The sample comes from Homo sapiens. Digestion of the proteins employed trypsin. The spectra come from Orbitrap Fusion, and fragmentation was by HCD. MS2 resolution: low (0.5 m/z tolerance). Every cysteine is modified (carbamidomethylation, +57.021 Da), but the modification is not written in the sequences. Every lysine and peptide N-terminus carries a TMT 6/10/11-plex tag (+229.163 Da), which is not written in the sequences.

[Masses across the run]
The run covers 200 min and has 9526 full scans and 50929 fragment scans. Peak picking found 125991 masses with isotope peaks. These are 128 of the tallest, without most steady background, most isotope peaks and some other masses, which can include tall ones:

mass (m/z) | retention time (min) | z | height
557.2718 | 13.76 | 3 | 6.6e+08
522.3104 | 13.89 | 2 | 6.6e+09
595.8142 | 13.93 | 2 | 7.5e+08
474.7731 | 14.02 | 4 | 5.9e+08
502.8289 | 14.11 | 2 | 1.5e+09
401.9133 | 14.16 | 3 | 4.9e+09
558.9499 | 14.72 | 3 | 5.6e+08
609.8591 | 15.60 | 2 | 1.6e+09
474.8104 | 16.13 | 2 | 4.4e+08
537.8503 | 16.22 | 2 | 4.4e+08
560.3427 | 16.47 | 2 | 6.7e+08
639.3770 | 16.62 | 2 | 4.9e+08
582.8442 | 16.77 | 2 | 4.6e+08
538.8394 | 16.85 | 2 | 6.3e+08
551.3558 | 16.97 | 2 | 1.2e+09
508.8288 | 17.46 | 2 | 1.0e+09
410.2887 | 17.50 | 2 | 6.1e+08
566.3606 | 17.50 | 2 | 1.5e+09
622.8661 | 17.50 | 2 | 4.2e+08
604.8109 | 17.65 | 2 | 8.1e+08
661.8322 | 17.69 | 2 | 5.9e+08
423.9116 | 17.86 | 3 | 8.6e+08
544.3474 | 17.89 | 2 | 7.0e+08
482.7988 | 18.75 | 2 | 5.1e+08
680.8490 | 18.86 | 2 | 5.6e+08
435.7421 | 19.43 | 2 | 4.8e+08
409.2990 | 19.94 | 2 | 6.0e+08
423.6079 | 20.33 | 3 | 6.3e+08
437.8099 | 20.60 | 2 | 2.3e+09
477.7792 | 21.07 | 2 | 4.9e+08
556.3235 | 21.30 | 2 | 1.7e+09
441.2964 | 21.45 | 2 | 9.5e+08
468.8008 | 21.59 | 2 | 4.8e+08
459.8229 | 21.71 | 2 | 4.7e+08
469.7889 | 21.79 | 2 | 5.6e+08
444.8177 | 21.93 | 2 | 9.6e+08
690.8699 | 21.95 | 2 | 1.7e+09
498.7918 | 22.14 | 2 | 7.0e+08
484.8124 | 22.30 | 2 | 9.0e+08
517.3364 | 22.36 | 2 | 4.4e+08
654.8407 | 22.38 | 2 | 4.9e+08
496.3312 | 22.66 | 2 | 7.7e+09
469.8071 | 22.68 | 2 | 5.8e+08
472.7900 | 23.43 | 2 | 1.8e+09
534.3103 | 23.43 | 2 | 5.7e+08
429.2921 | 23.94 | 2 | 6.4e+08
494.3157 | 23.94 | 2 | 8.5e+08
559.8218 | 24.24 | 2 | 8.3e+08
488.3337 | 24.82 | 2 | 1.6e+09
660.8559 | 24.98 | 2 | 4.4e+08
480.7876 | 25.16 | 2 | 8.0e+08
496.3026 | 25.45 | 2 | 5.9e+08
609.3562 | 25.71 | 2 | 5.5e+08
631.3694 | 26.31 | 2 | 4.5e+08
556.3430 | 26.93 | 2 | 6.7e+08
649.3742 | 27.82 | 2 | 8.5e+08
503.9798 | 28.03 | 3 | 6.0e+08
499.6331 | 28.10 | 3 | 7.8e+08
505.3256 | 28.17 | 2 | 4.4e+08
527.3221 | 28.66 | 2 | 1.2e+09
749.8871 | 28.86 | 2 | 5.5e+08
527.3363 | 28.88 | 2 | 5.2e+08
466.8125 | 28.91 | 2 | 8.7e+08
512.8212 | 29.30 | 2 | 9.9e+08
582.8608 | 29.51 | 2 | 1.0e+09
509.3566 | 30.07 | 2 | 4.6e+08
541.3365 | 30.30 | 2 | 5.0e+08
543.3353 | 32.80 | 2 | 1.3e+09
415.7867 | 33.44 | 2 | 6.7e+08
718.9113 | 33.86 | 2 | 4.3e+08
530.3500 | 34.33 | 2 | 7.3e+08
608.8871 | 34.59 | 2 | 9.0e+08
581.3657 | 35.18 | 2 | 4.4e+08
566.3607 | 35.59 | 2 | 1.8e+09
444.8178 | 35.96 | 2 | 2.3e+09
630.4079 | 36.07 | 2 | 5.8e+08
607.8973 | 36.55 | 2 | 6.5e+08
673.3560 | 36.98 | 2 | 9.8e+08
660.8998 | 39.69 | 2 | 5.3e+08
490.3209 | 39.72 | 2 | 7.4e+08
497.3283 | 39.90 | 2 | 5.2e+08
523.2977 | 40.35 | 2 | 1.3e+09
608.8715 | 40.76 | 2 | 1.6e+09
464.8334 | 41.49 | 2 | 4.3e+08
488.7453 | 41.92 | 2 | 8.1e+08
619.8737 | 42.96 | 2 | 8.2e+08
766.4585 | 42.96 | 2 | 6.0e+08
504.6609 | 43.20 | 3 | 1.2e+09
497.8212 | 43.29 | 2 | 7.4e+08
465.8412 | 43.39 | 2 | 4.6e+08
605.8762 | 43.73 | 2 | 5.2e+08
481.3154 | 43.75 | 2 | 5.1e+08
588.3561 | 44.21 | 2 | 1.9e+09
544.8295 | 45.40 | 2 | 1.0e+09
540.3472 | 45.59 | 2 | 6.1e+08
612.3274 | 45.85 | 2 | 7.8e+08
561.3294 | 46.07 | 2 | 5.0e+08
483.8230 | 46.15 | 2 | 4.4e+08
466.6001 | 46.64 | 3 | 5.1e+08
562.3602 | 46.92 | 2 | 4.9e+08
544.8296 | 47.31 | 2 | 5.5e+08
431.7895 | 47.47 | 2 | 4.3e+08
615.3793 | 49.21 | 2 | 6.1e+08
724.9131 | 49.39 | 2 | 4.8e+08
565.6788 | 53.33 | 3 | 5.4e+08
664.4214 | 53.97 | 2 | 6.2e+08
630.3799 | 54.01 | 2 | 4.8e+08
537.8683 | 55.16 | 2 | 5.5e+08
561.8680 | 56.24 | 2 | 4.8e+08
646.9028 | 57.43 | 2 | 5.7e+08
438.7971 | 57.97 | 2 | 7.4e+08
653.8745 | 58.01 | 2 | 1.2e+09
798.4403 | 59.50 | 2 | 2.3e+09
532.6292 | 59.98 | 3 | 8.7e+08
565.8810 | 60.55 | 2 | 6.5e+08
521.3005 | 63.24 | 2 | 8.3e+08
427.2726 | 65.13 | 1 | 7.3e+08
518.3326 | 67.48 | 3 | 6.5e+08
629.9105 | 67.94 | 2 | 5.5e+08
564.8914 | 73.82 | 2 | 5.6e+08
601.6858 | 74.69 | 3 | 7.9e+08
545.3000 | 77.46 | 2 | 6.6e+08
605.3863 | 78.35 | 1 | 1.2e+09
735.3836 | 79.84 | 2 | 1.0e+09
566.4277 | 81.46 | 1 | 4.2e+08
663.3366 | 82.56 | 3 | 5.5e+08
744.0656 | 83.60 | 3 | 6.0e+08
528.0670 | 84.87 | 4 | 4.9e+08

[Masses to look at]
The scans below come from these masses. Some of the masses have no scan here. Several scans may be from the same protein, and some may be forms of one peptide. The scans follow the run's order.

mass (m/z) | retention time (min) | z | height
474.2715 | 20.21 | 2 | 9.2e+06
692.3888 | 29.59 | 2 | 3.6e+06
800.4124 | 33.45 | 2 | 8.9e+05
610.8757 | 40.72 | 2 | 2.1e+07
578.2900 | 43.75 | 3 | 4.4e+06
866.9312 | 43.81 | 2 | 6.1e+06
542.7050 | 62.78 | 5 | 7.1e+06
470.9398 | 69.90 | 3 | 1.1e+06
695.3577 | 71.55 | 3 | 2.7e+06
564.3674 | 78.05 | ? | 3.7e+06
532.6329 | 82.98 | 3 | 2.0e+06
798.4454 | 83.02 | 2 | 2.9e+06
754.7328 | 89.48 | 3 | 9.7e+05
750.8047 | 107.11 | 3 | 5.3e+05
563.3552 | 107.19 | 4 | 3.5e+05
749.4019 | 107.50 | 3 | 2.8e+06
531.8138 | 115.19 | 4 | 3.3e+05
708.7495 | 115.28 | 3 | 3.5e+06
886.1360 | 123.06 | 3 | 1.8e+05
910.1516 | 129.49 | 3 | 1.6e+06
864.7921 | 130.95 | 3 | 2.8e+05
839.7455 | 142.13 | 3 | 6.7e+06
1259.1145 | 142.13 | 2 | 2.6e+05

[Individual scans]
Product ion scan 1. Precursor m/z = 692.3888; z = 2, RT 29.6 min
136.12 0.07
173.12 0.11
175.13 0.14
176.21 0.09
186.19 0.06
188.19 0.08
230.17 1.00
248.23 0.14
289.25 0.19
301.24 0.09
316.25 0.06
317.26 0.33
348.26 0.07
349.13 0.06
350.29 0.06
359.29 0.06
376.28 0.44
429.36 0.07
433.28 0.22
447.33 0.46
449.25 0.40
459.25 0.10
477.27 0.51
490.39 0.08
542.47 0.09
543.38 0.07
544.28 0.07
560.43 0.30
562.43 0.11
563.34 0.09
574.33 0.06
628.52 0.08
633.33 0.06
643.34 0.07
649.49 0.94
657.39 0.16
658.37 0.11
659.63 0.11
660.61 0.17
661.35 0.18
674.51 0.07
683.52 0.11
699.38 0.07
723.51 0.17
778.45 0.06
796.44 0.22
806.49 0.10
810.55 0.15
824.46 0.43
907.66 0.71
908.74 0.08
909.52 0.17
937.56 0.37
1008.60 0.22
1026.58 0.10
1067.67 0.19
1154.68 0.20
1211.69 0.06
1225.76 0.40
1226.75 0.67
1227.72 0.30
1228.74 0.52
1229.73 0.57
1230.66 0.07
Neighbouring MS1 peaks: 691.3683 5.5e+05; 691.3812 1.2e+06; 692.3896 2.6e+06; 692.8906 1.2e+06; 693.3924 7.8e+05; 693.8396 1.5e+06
Match: SCPSYIAK
Reliability: 99%
From: HEAT repeat-containing protein 1 (HEATR1, Q9H583)
Peak assignments: y6 = 907.66, b2 = 477.27, y2 = 447.33, y1 = 376.28, b5 = 824.46, a2 = 449.25, b6 = 937.56, b1 = 317.26, y3 = 560.43, b7 = 1008.60, a5 = 796.44, y7 = 1067.67, a1 = 289.25, b4 = 661.35, a6 = 909.52, y4 = 723.51, y5 = 810.55, prec-H2O++ = 683.52, b2-H2O = 459.25, b5-H2O = 806.49, y3-H2O = 542.47, y6 13C = 908.74, b4-H2O = 643.34, Y immonium = 136.12, y2-H2O = 429.36, a4 = 633.33, y1-NH3 = 359.29, b3 = 574.33

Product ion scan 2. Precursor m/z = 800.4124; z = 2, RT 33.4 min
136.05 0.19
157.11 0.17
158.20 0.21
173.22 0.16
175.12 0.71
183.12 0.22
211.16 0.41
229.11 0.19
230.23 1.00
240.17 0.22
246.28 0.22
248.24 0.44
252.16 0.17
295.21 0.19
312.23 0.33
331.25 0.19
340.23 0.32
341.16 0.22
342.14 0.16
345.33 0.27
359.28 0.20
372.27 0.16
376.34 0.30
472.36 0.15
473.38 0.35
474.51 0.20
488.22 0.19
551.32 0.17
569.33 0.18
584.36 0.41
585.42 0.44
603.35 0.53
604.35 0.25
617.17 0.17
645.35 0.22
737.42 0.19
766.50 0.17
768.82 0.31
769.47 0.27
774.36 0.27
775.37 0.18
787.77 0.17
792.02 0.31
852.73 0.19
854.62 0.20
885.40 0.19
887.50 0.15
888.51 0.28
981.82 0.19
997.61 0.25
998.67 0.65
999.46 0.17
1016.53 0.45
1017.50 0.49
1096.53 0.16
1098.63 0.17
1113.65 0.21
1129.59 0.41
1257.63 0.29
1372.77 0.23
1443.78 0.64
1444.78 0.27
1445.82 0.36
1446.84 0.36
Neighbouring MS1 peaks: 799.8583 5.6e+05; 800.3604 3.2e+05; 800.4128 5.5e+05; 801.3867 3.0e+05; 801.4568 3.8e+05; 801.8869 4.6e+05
Match: EEDGGGLEPAAVAR
Reliability: 99%
From: Ribosomal RNA processing protein 36 homolog (RRP36, Q96EU6)
Peak assignments: y1 = 175.12, b3 = 603.35, b8 = 1016.53, y6 = 584.36, y3 = 345.33, b6 = 774.36, y11 = 997.61, b3 13C = 604.35, y2 = 246.28, b9 = 1113.65, y1-NH3 = 158.20, b1 = 359.28, b2 = 488.22, a1 = 331.25, y2-NH3 = 229.11, y1-H2O = 157.11, b7 = 887.50

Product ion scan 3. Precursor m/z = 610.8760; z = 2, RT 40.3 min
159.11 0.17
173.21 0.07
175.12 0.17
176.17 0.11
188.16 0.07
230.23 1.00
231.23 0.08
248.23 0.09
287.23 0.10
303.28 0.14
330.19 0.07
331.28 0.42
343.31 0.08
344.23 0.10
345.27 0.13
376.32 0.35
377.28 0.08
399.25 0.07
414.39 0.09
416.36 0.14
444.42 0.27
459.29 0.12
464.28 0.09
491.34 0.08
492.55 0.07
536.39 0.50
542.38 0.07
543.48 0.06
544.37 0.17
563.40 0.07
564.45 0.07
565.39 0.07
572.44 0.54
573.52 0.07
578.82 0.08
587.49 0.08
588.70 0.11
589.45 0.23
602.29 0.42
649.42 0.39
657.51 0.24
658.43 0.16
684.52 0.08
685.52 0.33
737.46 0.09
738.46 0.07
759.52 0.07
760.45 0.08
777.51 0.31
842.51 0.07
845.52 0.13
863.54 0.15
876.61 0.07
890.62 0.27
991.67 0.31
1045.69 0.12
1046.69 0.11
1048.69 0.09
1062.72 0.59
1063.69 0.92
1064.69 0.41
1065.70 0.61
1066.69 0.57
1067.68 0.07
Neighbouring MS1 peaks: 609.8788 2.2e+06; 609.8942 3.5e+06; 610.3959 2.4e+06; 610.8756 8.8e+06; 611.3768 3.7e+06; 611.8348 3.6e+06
Match: TIGAICK
Reliability: 95%
From: Porphobilinogen deaminase (HMBS, P08397)
Peak assignments: b4 = 572.44, y2 = 536.39, b1 = 331.28, prec-H2O++ = 602.29, y3 = 649.42, y1 = 376.32, b5 = 685.52, y5 = 777.51, y6 = 890.62, b2 = 444.42, a5 = 657.51, a2 = 416.36, a1 = 303.28, b6 = 845.52, y5-NH3 = 760.45, y1 13C = 377.28, b4 13C = 573.52, y5-H2O = 759.52

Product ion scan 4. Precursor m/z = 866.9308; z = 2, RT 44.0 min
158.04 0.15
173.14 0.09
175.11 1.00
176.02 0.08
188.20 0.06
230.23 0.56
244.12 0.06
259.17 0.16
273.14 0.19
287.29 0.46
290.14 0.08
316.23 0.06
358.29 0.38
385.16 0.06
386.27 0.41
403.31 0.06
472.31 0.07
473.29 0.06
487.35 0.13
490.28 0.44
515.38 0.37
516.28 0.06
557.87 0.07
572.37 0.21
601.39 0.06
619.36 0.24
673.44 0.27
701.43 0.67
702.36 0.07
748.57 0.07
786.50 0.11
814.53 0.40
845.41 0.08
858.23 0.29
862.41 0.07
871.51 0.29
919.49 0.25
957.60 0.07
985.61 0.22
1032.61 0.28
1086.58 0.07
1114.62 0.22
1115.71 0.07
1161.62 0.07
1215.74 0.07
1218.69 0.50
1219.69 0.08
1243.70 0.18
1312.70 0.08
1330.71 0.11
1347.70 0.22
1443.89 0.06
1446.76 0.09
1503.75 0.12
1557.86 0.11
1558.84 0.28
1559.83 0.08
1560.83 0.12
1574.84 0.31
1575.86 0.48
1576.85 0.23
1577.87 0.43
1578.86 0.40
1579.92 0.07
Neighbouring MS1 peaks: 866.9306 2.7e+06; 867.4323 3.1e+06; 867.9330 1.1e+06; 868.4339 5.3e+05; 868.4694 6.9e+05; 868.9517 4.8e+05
Match: GVEGELGNEESLDR
Reliability: 99%
From: A-kinase anchor protein 1, mitochondrial (AKAP1, Q92667)
Peak assignments: y1 = 175.11, b5 = 701.43, y11 = 1218.69, b1 = 287.29, y4 = 490.28, b2 = 386.27, b6 = 814.53, a2 = 358.29, b3 = 515.38, b7 = 871.51, prec-H2O++ = 858.23, b13 = 1558.84, y9 = 1032.61, a5 = 673.44, y8 = 919.49, y5 = 619.36, b8 = 985.61, b9 = 1114.62, y12 = 1347.70, b4 = 572.37, y2-NH3 = 273.14, b10 = 1243.70, a1 = 259.17, a3 = 487.35, b11 = 1330.71, a6 = 786.50, y13 = 1446.76, b13 13C = 1559.83, b11-H2O = 1312.70, y7-NH3 = 845.41, y11 13C = 1219.69, y2 = 290.14, y10 = 1161.62, a10 = 1215.74, b5 13C = 702.36, a9 = 1086.58, a8 = 957.60, b9 13C = 1115.71, y7 = 862.41, y6 = 748.57, y4-H2O = 472.31, y3-H2O = 385.16, y5-H2O = 601.39, b3 13C = 516.28, y3 = 403.31, b12 = 1443.89

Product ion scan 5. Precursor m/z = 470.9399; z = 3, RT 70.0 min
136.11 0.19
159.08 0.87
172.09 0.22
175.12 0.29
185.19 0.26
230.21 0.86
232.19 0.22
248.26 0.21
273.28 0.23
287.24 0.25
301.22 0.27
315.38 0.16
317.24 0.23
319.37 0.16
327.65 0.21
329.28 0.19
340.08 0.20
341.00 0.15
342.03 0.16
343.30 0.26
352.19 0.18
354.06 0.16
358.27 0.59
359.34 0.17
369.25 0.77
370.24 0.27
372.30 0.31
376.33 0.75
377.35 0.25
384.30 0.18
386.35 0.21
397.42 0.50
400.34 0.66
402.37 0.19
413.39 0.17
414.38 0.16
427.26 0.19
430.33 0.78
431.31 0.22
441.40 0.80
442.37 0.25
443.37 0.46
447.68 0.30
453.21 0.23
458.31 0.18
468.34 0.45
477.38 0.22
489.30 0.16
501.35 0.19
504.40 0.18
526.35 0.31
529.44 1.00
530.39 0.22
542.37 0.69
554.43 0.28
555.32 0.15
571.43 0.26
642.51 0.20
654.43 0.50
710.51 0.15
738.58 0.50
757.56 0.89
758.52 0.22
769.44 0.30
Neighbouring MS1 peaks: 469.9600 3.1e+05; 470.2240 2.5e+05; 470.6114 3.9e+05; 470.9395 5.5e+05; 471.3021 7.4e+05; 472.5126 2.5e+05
Match: SLVLDWVHGR
Reliability: 99%
From: WD repeat-containing protein 81 (WDR81, Q562E7)
Peak assignments: b3 = 529.44, b5 = 757.56, W immonium = 159.08, b2 = 430.33, y3 = 369.25, y5 = 654.43, y4 = 468.34, y6 = 769.44, y1 = 175.12, y3 13C = 370.24, y3++ = 185.19, b1 = 317.24, b5 13C = 758.52, y2 = 232.19, b3 13C = 530.39, b2 13C = 431.31, y5++ = 327.65, b4 = 642.51, a2 = 402.37, y3-NH3 = 352.19

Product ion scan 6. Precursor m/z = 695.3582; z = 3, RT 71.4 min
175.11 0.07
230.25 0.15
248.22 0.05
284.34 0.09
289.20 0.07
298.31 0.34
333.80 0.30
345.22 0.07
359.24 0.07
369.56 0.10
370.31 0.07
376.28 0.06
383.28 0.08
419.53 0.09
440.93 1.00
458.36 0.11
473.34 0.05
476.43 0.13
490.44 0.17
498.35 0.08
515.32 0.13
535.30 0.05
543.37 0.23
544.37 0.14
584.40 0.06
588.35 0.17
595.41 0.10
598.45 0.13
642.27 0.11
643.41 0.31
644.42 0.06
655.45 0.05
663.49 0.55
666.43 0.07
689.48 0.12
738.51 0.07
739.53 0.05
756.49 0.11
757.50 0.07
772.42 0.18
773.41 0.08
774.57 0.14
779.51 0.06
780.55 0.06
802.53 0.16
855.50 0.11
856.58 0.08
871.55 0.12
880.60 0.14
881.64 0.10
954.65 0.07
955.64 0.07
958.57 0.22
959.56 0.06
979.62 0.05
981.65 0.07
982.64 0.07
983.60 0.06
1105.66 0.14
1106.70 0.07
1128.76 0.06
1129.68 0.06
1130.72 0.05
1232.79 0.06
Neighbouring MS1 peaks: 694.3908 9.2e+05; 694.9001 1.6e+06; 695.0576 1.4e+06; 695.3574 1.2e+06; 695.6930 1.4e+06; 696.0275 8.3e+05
Match: DLHAVDVFSVEGAPENR
Reliability: 99%
From: Zinc finger protein 618 (ZNF618, Q5T7W0)
Peak assignments: b6++ = 440.93, b3++ = 298.31, y6 = 643.41, b4++ = 333.80, y15+++ = 543.37, y9 = 958.57, y7 = 772.42, b7++ = 490.44, b6 = 880.60, y10 = 1105.66, b9-H2O++ = 598.45, y4 = 515.32, prec-H2O+++ = 689.48, y8 = 871.55, b2 = 458.36, b3 = 595.41, b6 13C = 881.64, b5++ = 383.28, y4-NH3 = 498.35, y7 13C = 773.41, y1 = 175.11, y2 = 289.20, b4 = 666.43, b1 = 345.22, y10 13C = 1106.70, y9 13C = 959.56, y6 13C = 644.42, b7 = 979.62

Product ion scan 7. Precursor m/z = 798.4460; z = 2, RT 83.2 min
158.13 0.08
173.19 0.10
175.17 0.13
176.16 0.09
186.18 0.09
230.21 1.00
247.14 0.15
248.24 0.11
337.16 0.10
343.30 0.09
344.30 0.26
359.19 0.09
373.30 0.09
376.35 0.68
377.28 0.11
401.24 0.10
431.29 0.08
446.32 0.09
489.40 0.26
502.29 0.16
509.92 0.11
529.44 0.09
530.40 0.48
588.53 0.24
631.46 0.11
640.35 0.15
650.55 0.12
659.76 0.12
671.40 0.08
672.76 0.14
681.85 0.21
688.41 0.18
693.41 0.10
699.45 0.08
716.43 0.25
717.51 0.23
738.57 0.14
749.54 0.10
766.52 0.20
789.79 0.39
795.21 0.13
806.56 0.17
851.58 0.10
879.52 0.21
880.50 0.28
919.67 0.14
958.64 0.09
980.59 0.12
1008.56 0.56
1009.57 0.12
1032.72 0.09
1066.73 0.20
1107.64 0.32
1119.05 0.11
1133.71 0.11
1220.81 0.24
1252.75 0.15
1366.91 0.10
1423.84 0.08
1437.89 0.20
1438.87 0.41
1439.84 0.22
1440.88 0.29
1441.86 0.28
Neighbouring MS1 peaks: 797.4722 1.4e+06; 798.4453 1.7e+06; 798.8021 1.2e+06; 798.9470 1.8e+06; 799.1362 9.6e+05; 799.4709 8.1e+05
Match: NGEWYEVLK
Reliability: 99%
From: HEAT repeat-containing protein 1 (HEATR1, Q9H583)
Peak assignments: y1 = 376.35, b6 = 1008.56, b3 = 530.40, prec-H2O++ = 789.79, b7 = 1107.64, y5 = 880.50, y2 = 489.40, b1 = 344.30, b4 = 716.43, y3 = 588.53, b8 = 1220.81, b5 = 879.52, y6 = 1066.73, a4 = 688.41, a3 = 502.29, y8 = 1252.75, a6 = 980.59, b6 13C = 1009.57, y1 13C = 377.28, b2 = 401.24, a2 = 373.30, b4-NH3 = 699.45

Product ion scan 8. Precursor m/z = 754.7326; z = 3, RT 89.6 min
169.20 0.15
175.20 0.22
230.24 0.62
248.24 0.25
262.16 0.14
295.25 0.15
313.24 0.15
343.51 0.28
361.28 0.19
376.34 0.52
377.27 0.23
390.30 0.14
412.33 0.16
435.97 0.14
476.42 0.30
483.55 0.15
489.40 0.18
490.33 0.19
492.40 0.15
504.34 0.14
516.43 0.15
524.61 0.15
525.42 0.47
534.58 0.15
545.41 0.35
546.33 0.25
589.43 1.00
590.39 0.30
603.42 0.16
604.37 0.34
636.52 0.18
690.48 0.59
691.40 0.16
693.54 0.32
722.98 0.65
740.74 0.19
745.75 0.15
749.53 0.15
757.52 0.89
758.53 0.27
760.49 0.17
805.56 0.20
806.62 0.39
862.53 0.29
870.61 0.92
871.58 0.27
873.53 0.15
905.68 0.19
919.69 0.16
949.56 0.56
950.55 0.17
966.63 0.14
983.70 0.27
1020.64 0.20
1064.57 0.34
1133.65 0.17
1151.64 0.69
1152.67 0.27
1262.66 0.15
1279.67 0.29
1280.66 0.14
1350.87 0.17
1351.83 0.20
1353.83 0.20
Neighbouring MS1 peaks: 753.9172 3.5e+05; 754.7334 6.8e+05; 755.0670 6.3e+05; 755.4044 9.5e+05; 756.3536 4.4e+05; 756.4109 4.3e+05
Match: M[+15.9949]VIPALIQSDSGDSIEVSR
Reliability: 99%
From: HEAT repeat-containing protein 1 (HEATR1, Q9H583)
Peak assignments: b3 = 589.43, b6 = 870.61, b5 = 757.52, y11 = 1151.64, y6 = 690.48, y9 = 949.56, y10 = 1064.57, b3 13C = 590.39, b2 = 476.42, y12 = 1279.67, y8 = 862.53, b6 13C = 871.58, b7 = 983.70, b5 13C = 758.53, y11 13C = 1152.67, y1 = 175.20, y7 = 805.56, y3 = 361.28, y4 = 490.33, y9 13C = 950.55, y6 13C = 691.40, y5 = 603.42, y12-NH3 = 1262.66, y12 13C = 1280.66, b6++ = 435.97, y2 = 262.16

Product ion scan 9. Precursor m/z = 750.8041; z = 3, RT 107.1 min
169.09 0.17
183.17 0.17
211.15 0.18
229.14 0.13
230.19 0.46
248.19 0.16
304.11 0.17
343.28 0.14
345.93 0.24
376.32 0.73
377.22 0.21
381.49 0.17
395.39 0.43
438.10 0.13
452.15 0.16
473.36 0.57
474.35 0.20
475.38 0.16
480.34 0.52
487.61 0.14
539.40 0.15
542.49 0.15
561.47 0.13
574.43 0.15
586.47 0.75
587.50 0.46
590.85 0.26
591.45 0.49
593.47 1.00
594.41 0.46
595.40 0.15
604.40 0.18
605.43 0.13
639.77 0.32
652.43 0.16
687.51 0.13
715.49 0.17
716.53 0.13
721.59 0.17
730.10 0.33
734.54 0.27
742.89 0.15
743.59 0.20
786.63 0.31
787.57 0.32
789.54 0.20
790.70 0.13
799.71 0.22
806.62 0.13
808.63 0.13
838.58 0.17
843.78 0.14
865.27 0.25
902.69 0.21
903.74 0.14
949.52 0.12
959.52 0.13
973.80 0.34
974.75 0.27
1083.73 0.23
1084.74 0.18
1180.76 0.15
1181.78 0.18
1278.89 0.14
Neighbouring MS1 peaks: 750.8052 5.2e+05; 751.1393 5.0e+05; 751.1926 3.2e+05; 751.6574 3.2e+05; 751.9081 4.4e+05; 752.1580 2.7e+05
Match: LHIPVIAPPPSLAEPLK
Reliability: 98%
From: Ankyrin repeat domain-containing protein 11 (ANKRD11, Q6UB99)
Peak assignments: b3 = 593.47, y3 = 586.47, y1 = 376.32, b2 = 480.34, b3 13C = 594.41, b5++ = 395.39, b7 = 973.80, y10++ = 639.77, y5 = 786.63, b7 13C = 974.75, y9++ = 590.85, b4++ = 345.93, y8 = 1083.73, y1 13C = 377.22, b6 = 902.69, b5 = 789.54, y8 13C = 1084.74, y4 = 715.49, b6++ = 452.15, y9 = 1180.76, y8++ = 542.49, b1 = 343.28, b7++ = 487.61, b6 13C = 903.74, b5 13C = 790.70

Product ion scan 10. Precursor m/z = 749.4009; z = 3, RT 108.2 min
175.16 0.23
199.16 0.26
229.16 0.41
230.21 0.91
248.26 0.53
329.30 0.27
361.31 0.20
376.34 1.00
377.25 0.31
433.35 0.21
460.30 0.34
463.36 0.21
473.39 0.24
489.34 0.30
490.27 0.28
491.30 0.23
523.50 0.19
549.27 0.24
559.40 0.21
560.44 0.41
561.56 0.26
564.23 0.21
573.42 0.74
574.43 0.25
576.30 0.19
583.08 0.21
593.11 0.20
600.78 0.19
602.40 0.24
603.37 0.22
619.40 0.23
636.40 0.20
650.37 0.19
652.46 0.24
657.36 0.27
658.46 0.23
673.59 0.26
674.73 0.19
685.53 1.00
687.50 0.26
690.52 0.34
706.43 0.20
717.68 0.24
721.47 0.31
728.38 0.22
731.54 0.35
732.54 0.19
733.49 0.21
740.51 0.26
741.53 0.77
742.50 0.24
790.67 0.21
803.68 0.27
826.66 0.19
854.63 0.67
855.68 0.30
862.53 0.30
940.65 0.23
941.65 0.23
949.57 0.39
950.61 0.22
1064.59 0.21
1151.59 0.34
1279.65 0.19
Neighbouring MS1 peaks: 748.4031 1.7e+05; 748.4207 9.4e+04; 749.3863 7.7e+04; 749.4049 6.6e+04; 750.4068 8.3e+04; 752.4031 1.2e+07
Against scan 8, the neutral mass is about 16.00 Da lighter. The peaks in common include that scan's y1, y5, y6, y8, y9, y10, y11 and y12. Shifted by that mass: scan 8's b2 to 460.30, b3 to 573.42, b5 to 741.53, b6 to 854.63.
Match: MVIPALIQSDSGDSIEVSR
Reliability: 99%
From: HEAT repeat-containing protein 1 (HEATR1, Q9H583)
Peak assignments: b5 = 741.53, b3 = 573.42, b6 = 854.63, y9 = 949.57, b2 = 460.30, y6 = 690.52, y11 = 1151.59, b12++ = 721.47, b6 13C = 855.68, y8 = 862.53, b3 13C = 574.43, b4-H2O = 652.46, b5 13C = 742.50, y1 = 175.16, y5 = 603.37, y9 13C = 950.61, b9-H2O++ = 583.08, y10 = 1064.59, y3 or b1 = 361.31, y12 = 1279.65, a6 = 826.66, y11++ = 576.30

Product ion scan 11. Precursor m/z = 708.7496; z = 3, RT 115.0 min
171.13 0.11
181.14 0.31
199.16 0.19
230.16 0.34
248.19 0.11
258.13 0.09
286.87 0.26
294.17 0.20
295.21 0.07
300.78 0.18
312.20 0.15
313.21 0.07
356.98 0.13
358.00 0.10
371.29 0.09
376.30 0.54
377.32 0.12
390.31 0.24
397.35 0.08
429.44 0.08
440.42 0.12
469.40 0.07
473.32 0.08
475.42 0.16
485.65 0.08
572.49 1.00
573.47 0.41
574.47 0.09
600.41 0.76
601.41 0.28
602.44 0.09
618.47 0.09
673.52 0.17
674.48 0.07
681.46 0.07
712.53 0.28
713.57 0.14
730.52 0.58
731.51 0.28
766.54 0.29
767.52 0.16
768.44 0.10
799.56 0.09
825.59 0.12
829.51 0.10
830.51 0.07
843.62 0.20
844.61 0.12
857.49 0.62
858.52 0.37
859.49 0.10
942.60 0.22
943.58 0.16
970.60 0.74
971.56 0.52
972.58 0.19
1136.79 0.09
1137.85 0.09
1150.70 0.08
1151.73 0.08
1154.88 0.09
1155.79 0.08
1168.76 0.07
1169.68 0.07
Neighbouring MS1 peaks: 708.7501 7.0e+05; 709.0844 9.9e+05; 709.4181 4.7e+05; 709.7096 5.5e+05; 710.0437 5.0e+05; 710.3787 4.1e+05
Match: CPLPCIPTLIGTPVK
Reliability: 99%
From: Rac GTPase-activating protein 1 (RACGAP1, Q9H0H5)
Peak assignments: y3 = 572.49, b3 = 600.41, b6 = 970.60, b5 = 857.49, y5 = 730.52, y1 = 376.30, b6 13C = 971.56, y3 13C = 573.47, b5 13C = 858.52, y5-H2O = 712.53, y5 13C = 731.51, b3 13C = 601.41, y3++ = 286.87, b1 = 390.31, a6 = 942.60, y6 = 843.62, y4 = 673.52, y2 = 475.42, y5-H2O 13C = 713.57, b13++ or y6-H2O = 825.59, y1 13C = 377.32, y6 13C = 844.61, a5 = 829.51, y9-H2O = 1136.79, y9 = 1154.88, y9-H2O 13C = 1137.85, b8-H2O = 1150.70, b5++ = 429.44, y9 13C = 1155.79, y4 13C = 674.48, b8 = 1168.76, b2-H2O = 469.40

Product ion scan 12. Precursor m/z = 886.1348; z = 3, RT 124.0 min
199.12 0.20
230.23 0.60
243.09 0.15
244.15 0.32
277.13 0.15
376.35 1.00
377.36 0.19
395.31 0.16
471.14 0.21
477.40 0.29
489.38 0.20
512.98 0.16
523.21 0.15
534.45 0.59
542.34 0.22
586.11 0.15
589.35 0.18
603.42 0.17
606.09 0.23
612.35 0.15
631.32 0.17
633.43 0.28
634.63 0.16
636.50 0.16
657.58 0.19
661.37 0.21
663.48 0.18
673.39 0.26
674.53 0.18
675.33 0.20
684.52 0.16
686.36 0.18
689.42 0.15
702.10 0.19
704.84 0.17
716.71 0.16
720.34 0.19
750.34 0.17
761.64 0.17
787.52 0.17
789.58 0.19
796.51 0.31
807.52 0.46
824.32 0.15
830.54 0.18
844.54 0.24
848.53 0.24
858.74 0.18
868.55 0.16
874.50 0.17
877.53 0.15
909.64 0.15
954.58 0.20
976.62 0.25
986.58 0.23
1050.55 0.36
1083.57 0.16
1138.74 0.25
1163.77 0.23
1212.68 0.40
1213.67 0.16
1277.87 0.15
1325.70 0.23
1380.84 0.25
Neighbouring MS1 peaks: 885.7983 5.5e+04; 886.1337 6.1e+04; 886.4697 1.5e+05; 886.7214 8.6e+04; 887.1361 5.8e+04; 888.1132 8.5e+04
Match: GTSNMSFEELLELQSQVGTK
Reliability: 99%
From: Ribosomal RNA processing protein 36 homolog (RRP36, Q96EU6)
Peak assignments: y1 = 376.35, y3 = 534.45, b6 = 807.52, b9 = 1212.68, y2 = 477.40, y4 = 633.43, y7 = 976.62, y6 = 848.53, b10 = 1325.70, b7 = 954.58, b5 = 720.34, y1 13C = 377.36, y10-H2O++ = 657.58, b4 = 589.35, b10++ = 663.48, y6-H2O = 830.54, y5 = 761.64, y12++ = 787.52, b9 13C = 1213.67, b8 = 1083.57

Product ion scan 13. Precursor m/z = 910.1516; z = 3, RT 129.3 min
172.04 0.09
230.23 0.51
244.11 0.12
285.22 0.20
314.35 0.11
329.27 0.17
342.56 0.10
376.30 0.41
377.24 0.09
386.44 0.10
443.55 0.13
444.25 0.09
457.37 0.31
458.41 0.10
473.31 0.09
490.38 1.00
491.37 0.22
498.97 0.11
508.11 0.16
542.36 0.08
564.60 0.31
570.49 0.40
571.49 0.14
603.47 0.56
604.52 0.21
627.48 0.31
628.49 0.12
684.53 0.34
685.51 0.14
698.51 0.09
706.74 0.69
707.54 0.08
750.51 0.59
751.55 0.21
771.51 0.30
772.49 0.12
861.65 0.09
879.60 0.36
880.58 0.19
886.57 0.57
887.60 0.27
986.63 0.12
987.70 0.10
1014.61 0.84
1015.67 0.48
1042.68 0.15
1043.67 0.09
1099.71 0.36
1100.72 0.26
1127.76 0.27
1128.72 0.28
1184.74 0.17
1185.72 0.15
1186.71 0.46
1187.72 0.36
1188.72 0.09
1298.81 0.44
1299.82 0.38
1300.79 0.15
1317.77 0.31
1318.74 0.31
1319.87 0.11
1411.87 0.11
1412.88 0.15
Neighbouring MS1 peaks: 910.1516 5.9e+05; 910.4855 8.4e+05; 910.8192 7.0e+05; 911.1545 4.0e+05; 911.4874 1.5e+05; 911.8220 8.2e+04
Match: VQLGGSDQLGNIMSGYEFINK
Reliability: 99%
From: Tyrosine--tRNA ligase, mitochondrial (YARS2, Q9Y2Z4)
Peak assignments: y2 = 490.38, b8 = 1014.61, b12++ = 706.74, y4 = 750.51, b7 = 886.57, y3 = 603.47, b8 13C = 1015.67, y8 = 1186.71, b11 = 1298.81, y1 = 376.30, b3 = 570.49, b11 13C = 1299.82, y5 = 879.60, y8 13C = 1187.72, y7 = 1099.71, b5 = 684.53, y9 = 1317.77, y9 13C = 1318.74, b4 = 627.48, b2 = 457.37, b6 = 771.51, b7 13C = 887.60, b9 or y19-H2O++ = 1127.76, y7 13C = 1100.72, y2 13C = 491.37, y3 13C = 604.52, y4 13C = 751.55, y5 13C = 880.58, b1 = 329.27, b10 = 1184.74, y6 = 1042.68, b10 13C = 1185.72, b3 13C = 571.49, b5 13C = 685.51, b4 13C = 628.49, a8 = 986.63, b6 13C = 772.49, b12 = 1411.87, b4++ = 314.35, b6++ = 386.44, b2 13C = 458.41, y5-H2O = 861.65, y6 13C = 1043.67, y2-NH3 = 473.31, y1 13C = 377.24

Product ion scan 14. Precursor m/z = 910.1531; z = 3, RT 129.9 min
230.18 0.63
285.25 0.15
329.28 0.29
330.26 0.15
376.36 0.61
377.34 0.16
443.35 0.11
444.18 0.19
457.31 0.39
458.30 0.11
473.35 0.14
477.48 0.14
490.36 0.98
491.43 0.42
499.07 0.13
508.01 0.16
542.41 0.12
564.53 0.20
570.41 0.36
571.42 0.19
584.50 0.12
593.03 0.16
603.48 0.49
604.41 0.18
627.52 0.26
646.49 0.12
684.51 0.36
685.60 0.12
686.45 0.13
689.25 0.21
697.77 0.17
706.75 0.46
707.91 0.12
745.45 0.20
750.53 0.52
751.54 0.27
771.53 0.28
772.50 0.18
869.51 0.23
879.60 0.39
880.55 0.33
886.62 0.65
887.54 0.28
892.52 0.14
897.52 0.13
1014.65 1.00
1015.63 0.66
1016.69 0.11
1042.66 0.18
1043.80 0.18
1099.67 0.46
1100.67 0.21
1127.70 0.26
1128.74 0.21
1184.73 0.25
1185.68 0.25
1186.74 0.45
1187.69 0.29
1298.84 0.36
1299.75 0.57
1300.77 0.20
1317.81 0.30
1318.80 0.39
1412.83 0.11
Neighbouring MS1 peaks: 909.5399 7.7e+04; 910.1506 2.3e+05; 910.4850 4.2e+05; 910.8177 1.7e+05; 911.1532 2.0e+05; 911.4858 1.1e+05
The same precursor as scan 13. Shared peaks include scan 13's y2, y3, y4, y5, y6, y7, y8 and y9.
Match: VQLGGSDQLGNIMSGYEFINK
Reliability: 99%
From: Tyrosine--tRNA ligase, mitochondrial (YARS2, Q9Y2Z4)
Peak assignments: b8 = 1014.65, y2 = 490.36, b8 13C = 1015.63, b7 = 886.62, y1 = 376.36, y9-H2O = 1299.75, y4 = 750.53, y3 = 603.48, y7 = 1099.67, b12++ = 706.75, y8 = 1186.74, y2 13C = 491.43, y5 = 879.60, b2 = 457.31, b11 = 1298.84, b3 = 570.41, b5 = 684.51, y9 = 1317.81, b1 = 329.28, y8 13C = 1187.69, b6 = 771.53, b7 13C = 887.54, y4 13C = 751.54, b4 = 627.52, b9 = 1127.70, b10 = 1184.73, b7-NH3 = 869.51, y7 13C = 1100.67, b9 13C = 1128.74, y9-H2O 13C = 1300.77, b9++ = 564.53, y6 = 1042.66, y3 13C = 604.41, b6 13C = 772.50, b8++ = 508.01, y1 13C = 377.34, b10++ = 593.03, y2-NH3 = 473.35, b5 13C = 685.60, a3 = 542.41, y10-H2O = 1412.83, b2 13C = 458.30

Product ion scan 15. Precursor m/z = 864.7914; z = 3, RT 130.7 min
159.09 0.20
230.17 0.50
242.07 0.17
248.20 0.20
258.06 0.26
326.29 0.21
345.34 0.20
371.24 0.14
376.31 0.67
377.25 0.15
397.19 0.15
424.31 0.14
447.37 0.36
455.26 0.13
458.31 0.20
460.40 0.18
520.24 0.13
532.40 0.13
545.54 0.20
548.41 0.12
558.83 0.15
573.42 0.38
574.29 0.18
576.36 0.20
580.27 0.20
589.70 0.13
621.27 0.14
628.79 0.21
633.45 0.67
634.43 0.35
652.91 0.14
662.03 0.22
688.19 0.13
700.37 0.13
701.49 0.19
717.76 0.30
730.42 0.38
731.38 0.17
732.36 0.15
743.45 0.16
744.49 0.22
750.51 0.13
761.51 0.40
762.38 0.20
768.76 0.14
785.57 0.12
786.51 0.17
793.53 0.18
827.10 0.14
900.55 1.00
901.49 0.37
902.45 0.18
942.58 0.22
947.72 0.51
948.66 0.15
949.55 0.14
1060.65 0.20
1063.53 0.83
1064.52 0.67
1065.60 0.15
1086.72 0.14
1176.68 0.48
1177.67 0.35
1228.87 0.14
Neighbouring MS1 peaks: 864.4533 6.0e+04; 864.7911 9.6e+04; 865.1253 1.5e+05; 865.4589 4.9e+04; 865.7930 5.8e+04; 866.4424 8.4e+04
Match: TELPDDYIQEVIWQGEAK
Reliability: 99%
From: Zinc finger protein 618 (ZNF618, Q5T7W0)
Peak assignments: b6 = 900.55, b7 = 1063.53, y4 = 633.45, y1 = 376.31, b7 13C = 1064.52, y6 = 947.72, b8 = 1176.68, y5 = 761.51, b3 = 573.42, b6 13C = 901.49, y2 = 447.37, b8 13C = 1177.67, y4 13C = 634.43, b10++ = 717.76, y5-NH3 = 744.49, y7 = 1060.65, y3 = 576.36, W immonium = 159.09, y5 13C = 762.38, b2 = 460.40, b3 13C = 574.29, y5-H2O = 743.45, y1 13C = 377.25, y6 13C = 948.66, b9++ = 652.91, b5 = 785.57

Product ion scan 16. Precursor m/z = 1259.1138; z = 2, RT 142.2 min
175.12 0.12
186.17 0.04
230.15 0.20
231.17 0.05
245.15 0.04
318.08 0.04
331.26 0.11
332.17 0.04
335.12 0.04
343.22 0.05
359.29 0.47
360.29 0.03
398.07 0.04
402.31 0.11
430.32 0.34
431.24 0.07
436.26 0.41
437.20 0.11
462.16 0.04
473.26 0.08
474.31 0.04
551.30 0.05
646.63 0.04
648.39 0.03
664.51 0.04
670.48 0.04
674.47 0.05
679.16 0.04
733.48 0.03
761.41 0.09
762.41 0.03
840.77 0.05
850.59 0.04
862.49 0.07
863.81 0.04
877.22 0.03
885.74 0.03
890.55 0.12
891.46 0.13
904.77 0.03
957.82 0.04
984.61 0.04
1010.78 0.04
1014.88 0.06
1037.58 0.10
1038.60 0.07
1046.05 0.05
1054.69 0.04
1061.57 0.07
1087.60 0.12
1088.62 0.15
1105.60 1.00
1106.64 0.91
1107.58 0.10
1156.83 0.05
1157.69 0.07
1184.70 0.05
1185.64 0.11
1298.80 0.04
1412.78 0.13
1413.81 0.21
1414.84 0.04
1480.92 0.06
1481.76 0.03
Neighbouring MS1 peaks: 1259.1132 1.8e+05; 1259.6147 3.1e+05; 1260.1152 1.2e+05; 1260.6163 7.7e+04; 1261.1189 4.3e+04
Match: EAPFSEFFLDPGTSVLDTCR
Reliability: 99%
From: Tyrosine--tRNA ligase, mitochondrial (YARS2, Q9Y2Z4)
Peak assignments: y10 = 1105.60, b1 = 359.29, y3 = 436.26, b2 = 430.32, y10-NH3 = 1088.62, b10 = 1412.78, b6 = 890.55, y10-H2O = 1087.60, y1 = 175.12, y3 13C = 437.20, a1 = 331.26, a2 = 402.31, b7 = 1037.58, b5 = 761.41, b7 13C = 1038.60, b2 13C = 431.24, a6 = 862.49, y13 = 1480.92, b4 = 674.47, b8 = 1184.70, y4 = 551.30, y2 = 335.12, y5 = 664.51, y7 = 850.59, b1 13C = 360.29, y13 13C = 1481.76, b5 13C = 762.41, a5 = 733.48

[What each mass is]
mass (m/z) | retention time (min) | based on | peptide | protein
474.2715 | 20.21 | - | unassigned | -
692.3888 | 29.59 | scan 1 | SCPSYIAK | HEATR1
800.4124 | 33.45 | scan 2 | EEDGGGLEPAAVAR | RRP36
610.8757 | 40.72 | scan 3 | TIGAICK | HMBS
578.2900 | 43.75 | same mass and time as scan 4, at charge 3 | GVEGELGNEESLDR | AKAP1
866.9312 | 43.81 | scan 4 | GVEGELGNEESLDR | AKAP1
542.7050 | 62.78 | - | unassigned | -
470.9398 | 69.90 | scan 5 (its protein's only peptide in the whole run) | SLVLDWVHGR | WDR81 (rests on one peptide)
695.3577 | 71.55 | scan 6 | DLHAVDVFSVEGAPENR | ZNF618
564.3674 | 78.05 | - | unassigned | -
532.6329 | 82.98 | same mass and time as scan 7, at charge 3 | NGEWYEVLK | HEATR1
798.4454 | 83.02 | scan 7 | NGEWYEVLK | HEATR1
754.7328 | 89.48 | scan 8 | M[+15.9949]VIPALIQSDSGDSIEVSR | HEATR1
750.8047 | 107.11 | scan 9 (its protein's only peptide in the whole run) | LHIPVIAPPPSLAEPLK | ANKRD11 (rests on one peptide)
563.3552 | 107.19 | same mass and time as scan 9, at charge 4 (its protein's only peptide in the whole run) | LHIPVIAPPPSLAEPLK | ANKRD11 (rests on one peptide)
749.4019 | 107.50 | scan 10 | MVIPALIQSDSGDSIEVSR | HEATR1
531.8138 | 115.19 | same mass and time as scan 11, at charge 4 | CPLPCIPTLIGTPVK | RACGAP1
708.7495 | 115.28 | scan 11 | CPLPCIPTLIGTPVK | RACGAP1
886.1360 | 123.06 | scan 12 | GTSNMSFEELLELQSQVGTK | RRP36
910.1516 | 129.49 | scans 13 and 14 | VQLGGSDQLGNIMSGYEFINK | YARS2
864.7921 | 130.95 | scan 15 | TELPDDYIQEVIWQGEAK | ZNF618
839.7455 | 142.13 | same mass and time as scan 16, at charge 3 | EAPFSEFFLDPGTSVLDTCR | YARS2
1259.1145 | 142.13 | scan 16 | EAPFSEFFLDPGTSVLDTCR | YARS2

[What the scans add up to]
- Scans 1, 7, 8 and 10: 3 peptides of HEAT repeat-containing protein 1 (HEATR1, Q9H583). These scans cover residues 569-577, 1009-1016 and 1352-1370 of its 2144 residues.
- Scans 2 and 12: 2 peptides of Ribosomal RNA processing protein 36 homolog (RRP36, Q96EU6). These scans cover residues 26-39 and 44-63 of its 259 residues.
- Scans 6 and 15: 2 peptides of Zinc finger protein 618 (ZNF618, Q5T7W0). These scans cover residues 64-81 and 208-224 of its 954 residues.
- Scans 13, 14 and 16: 2 peptides of Tyrosine--tRNA ligase, mitochondrial (YARS2, Q9Y2Z4). These scans cover residues 240-260 and 395-414 of its 477 residues.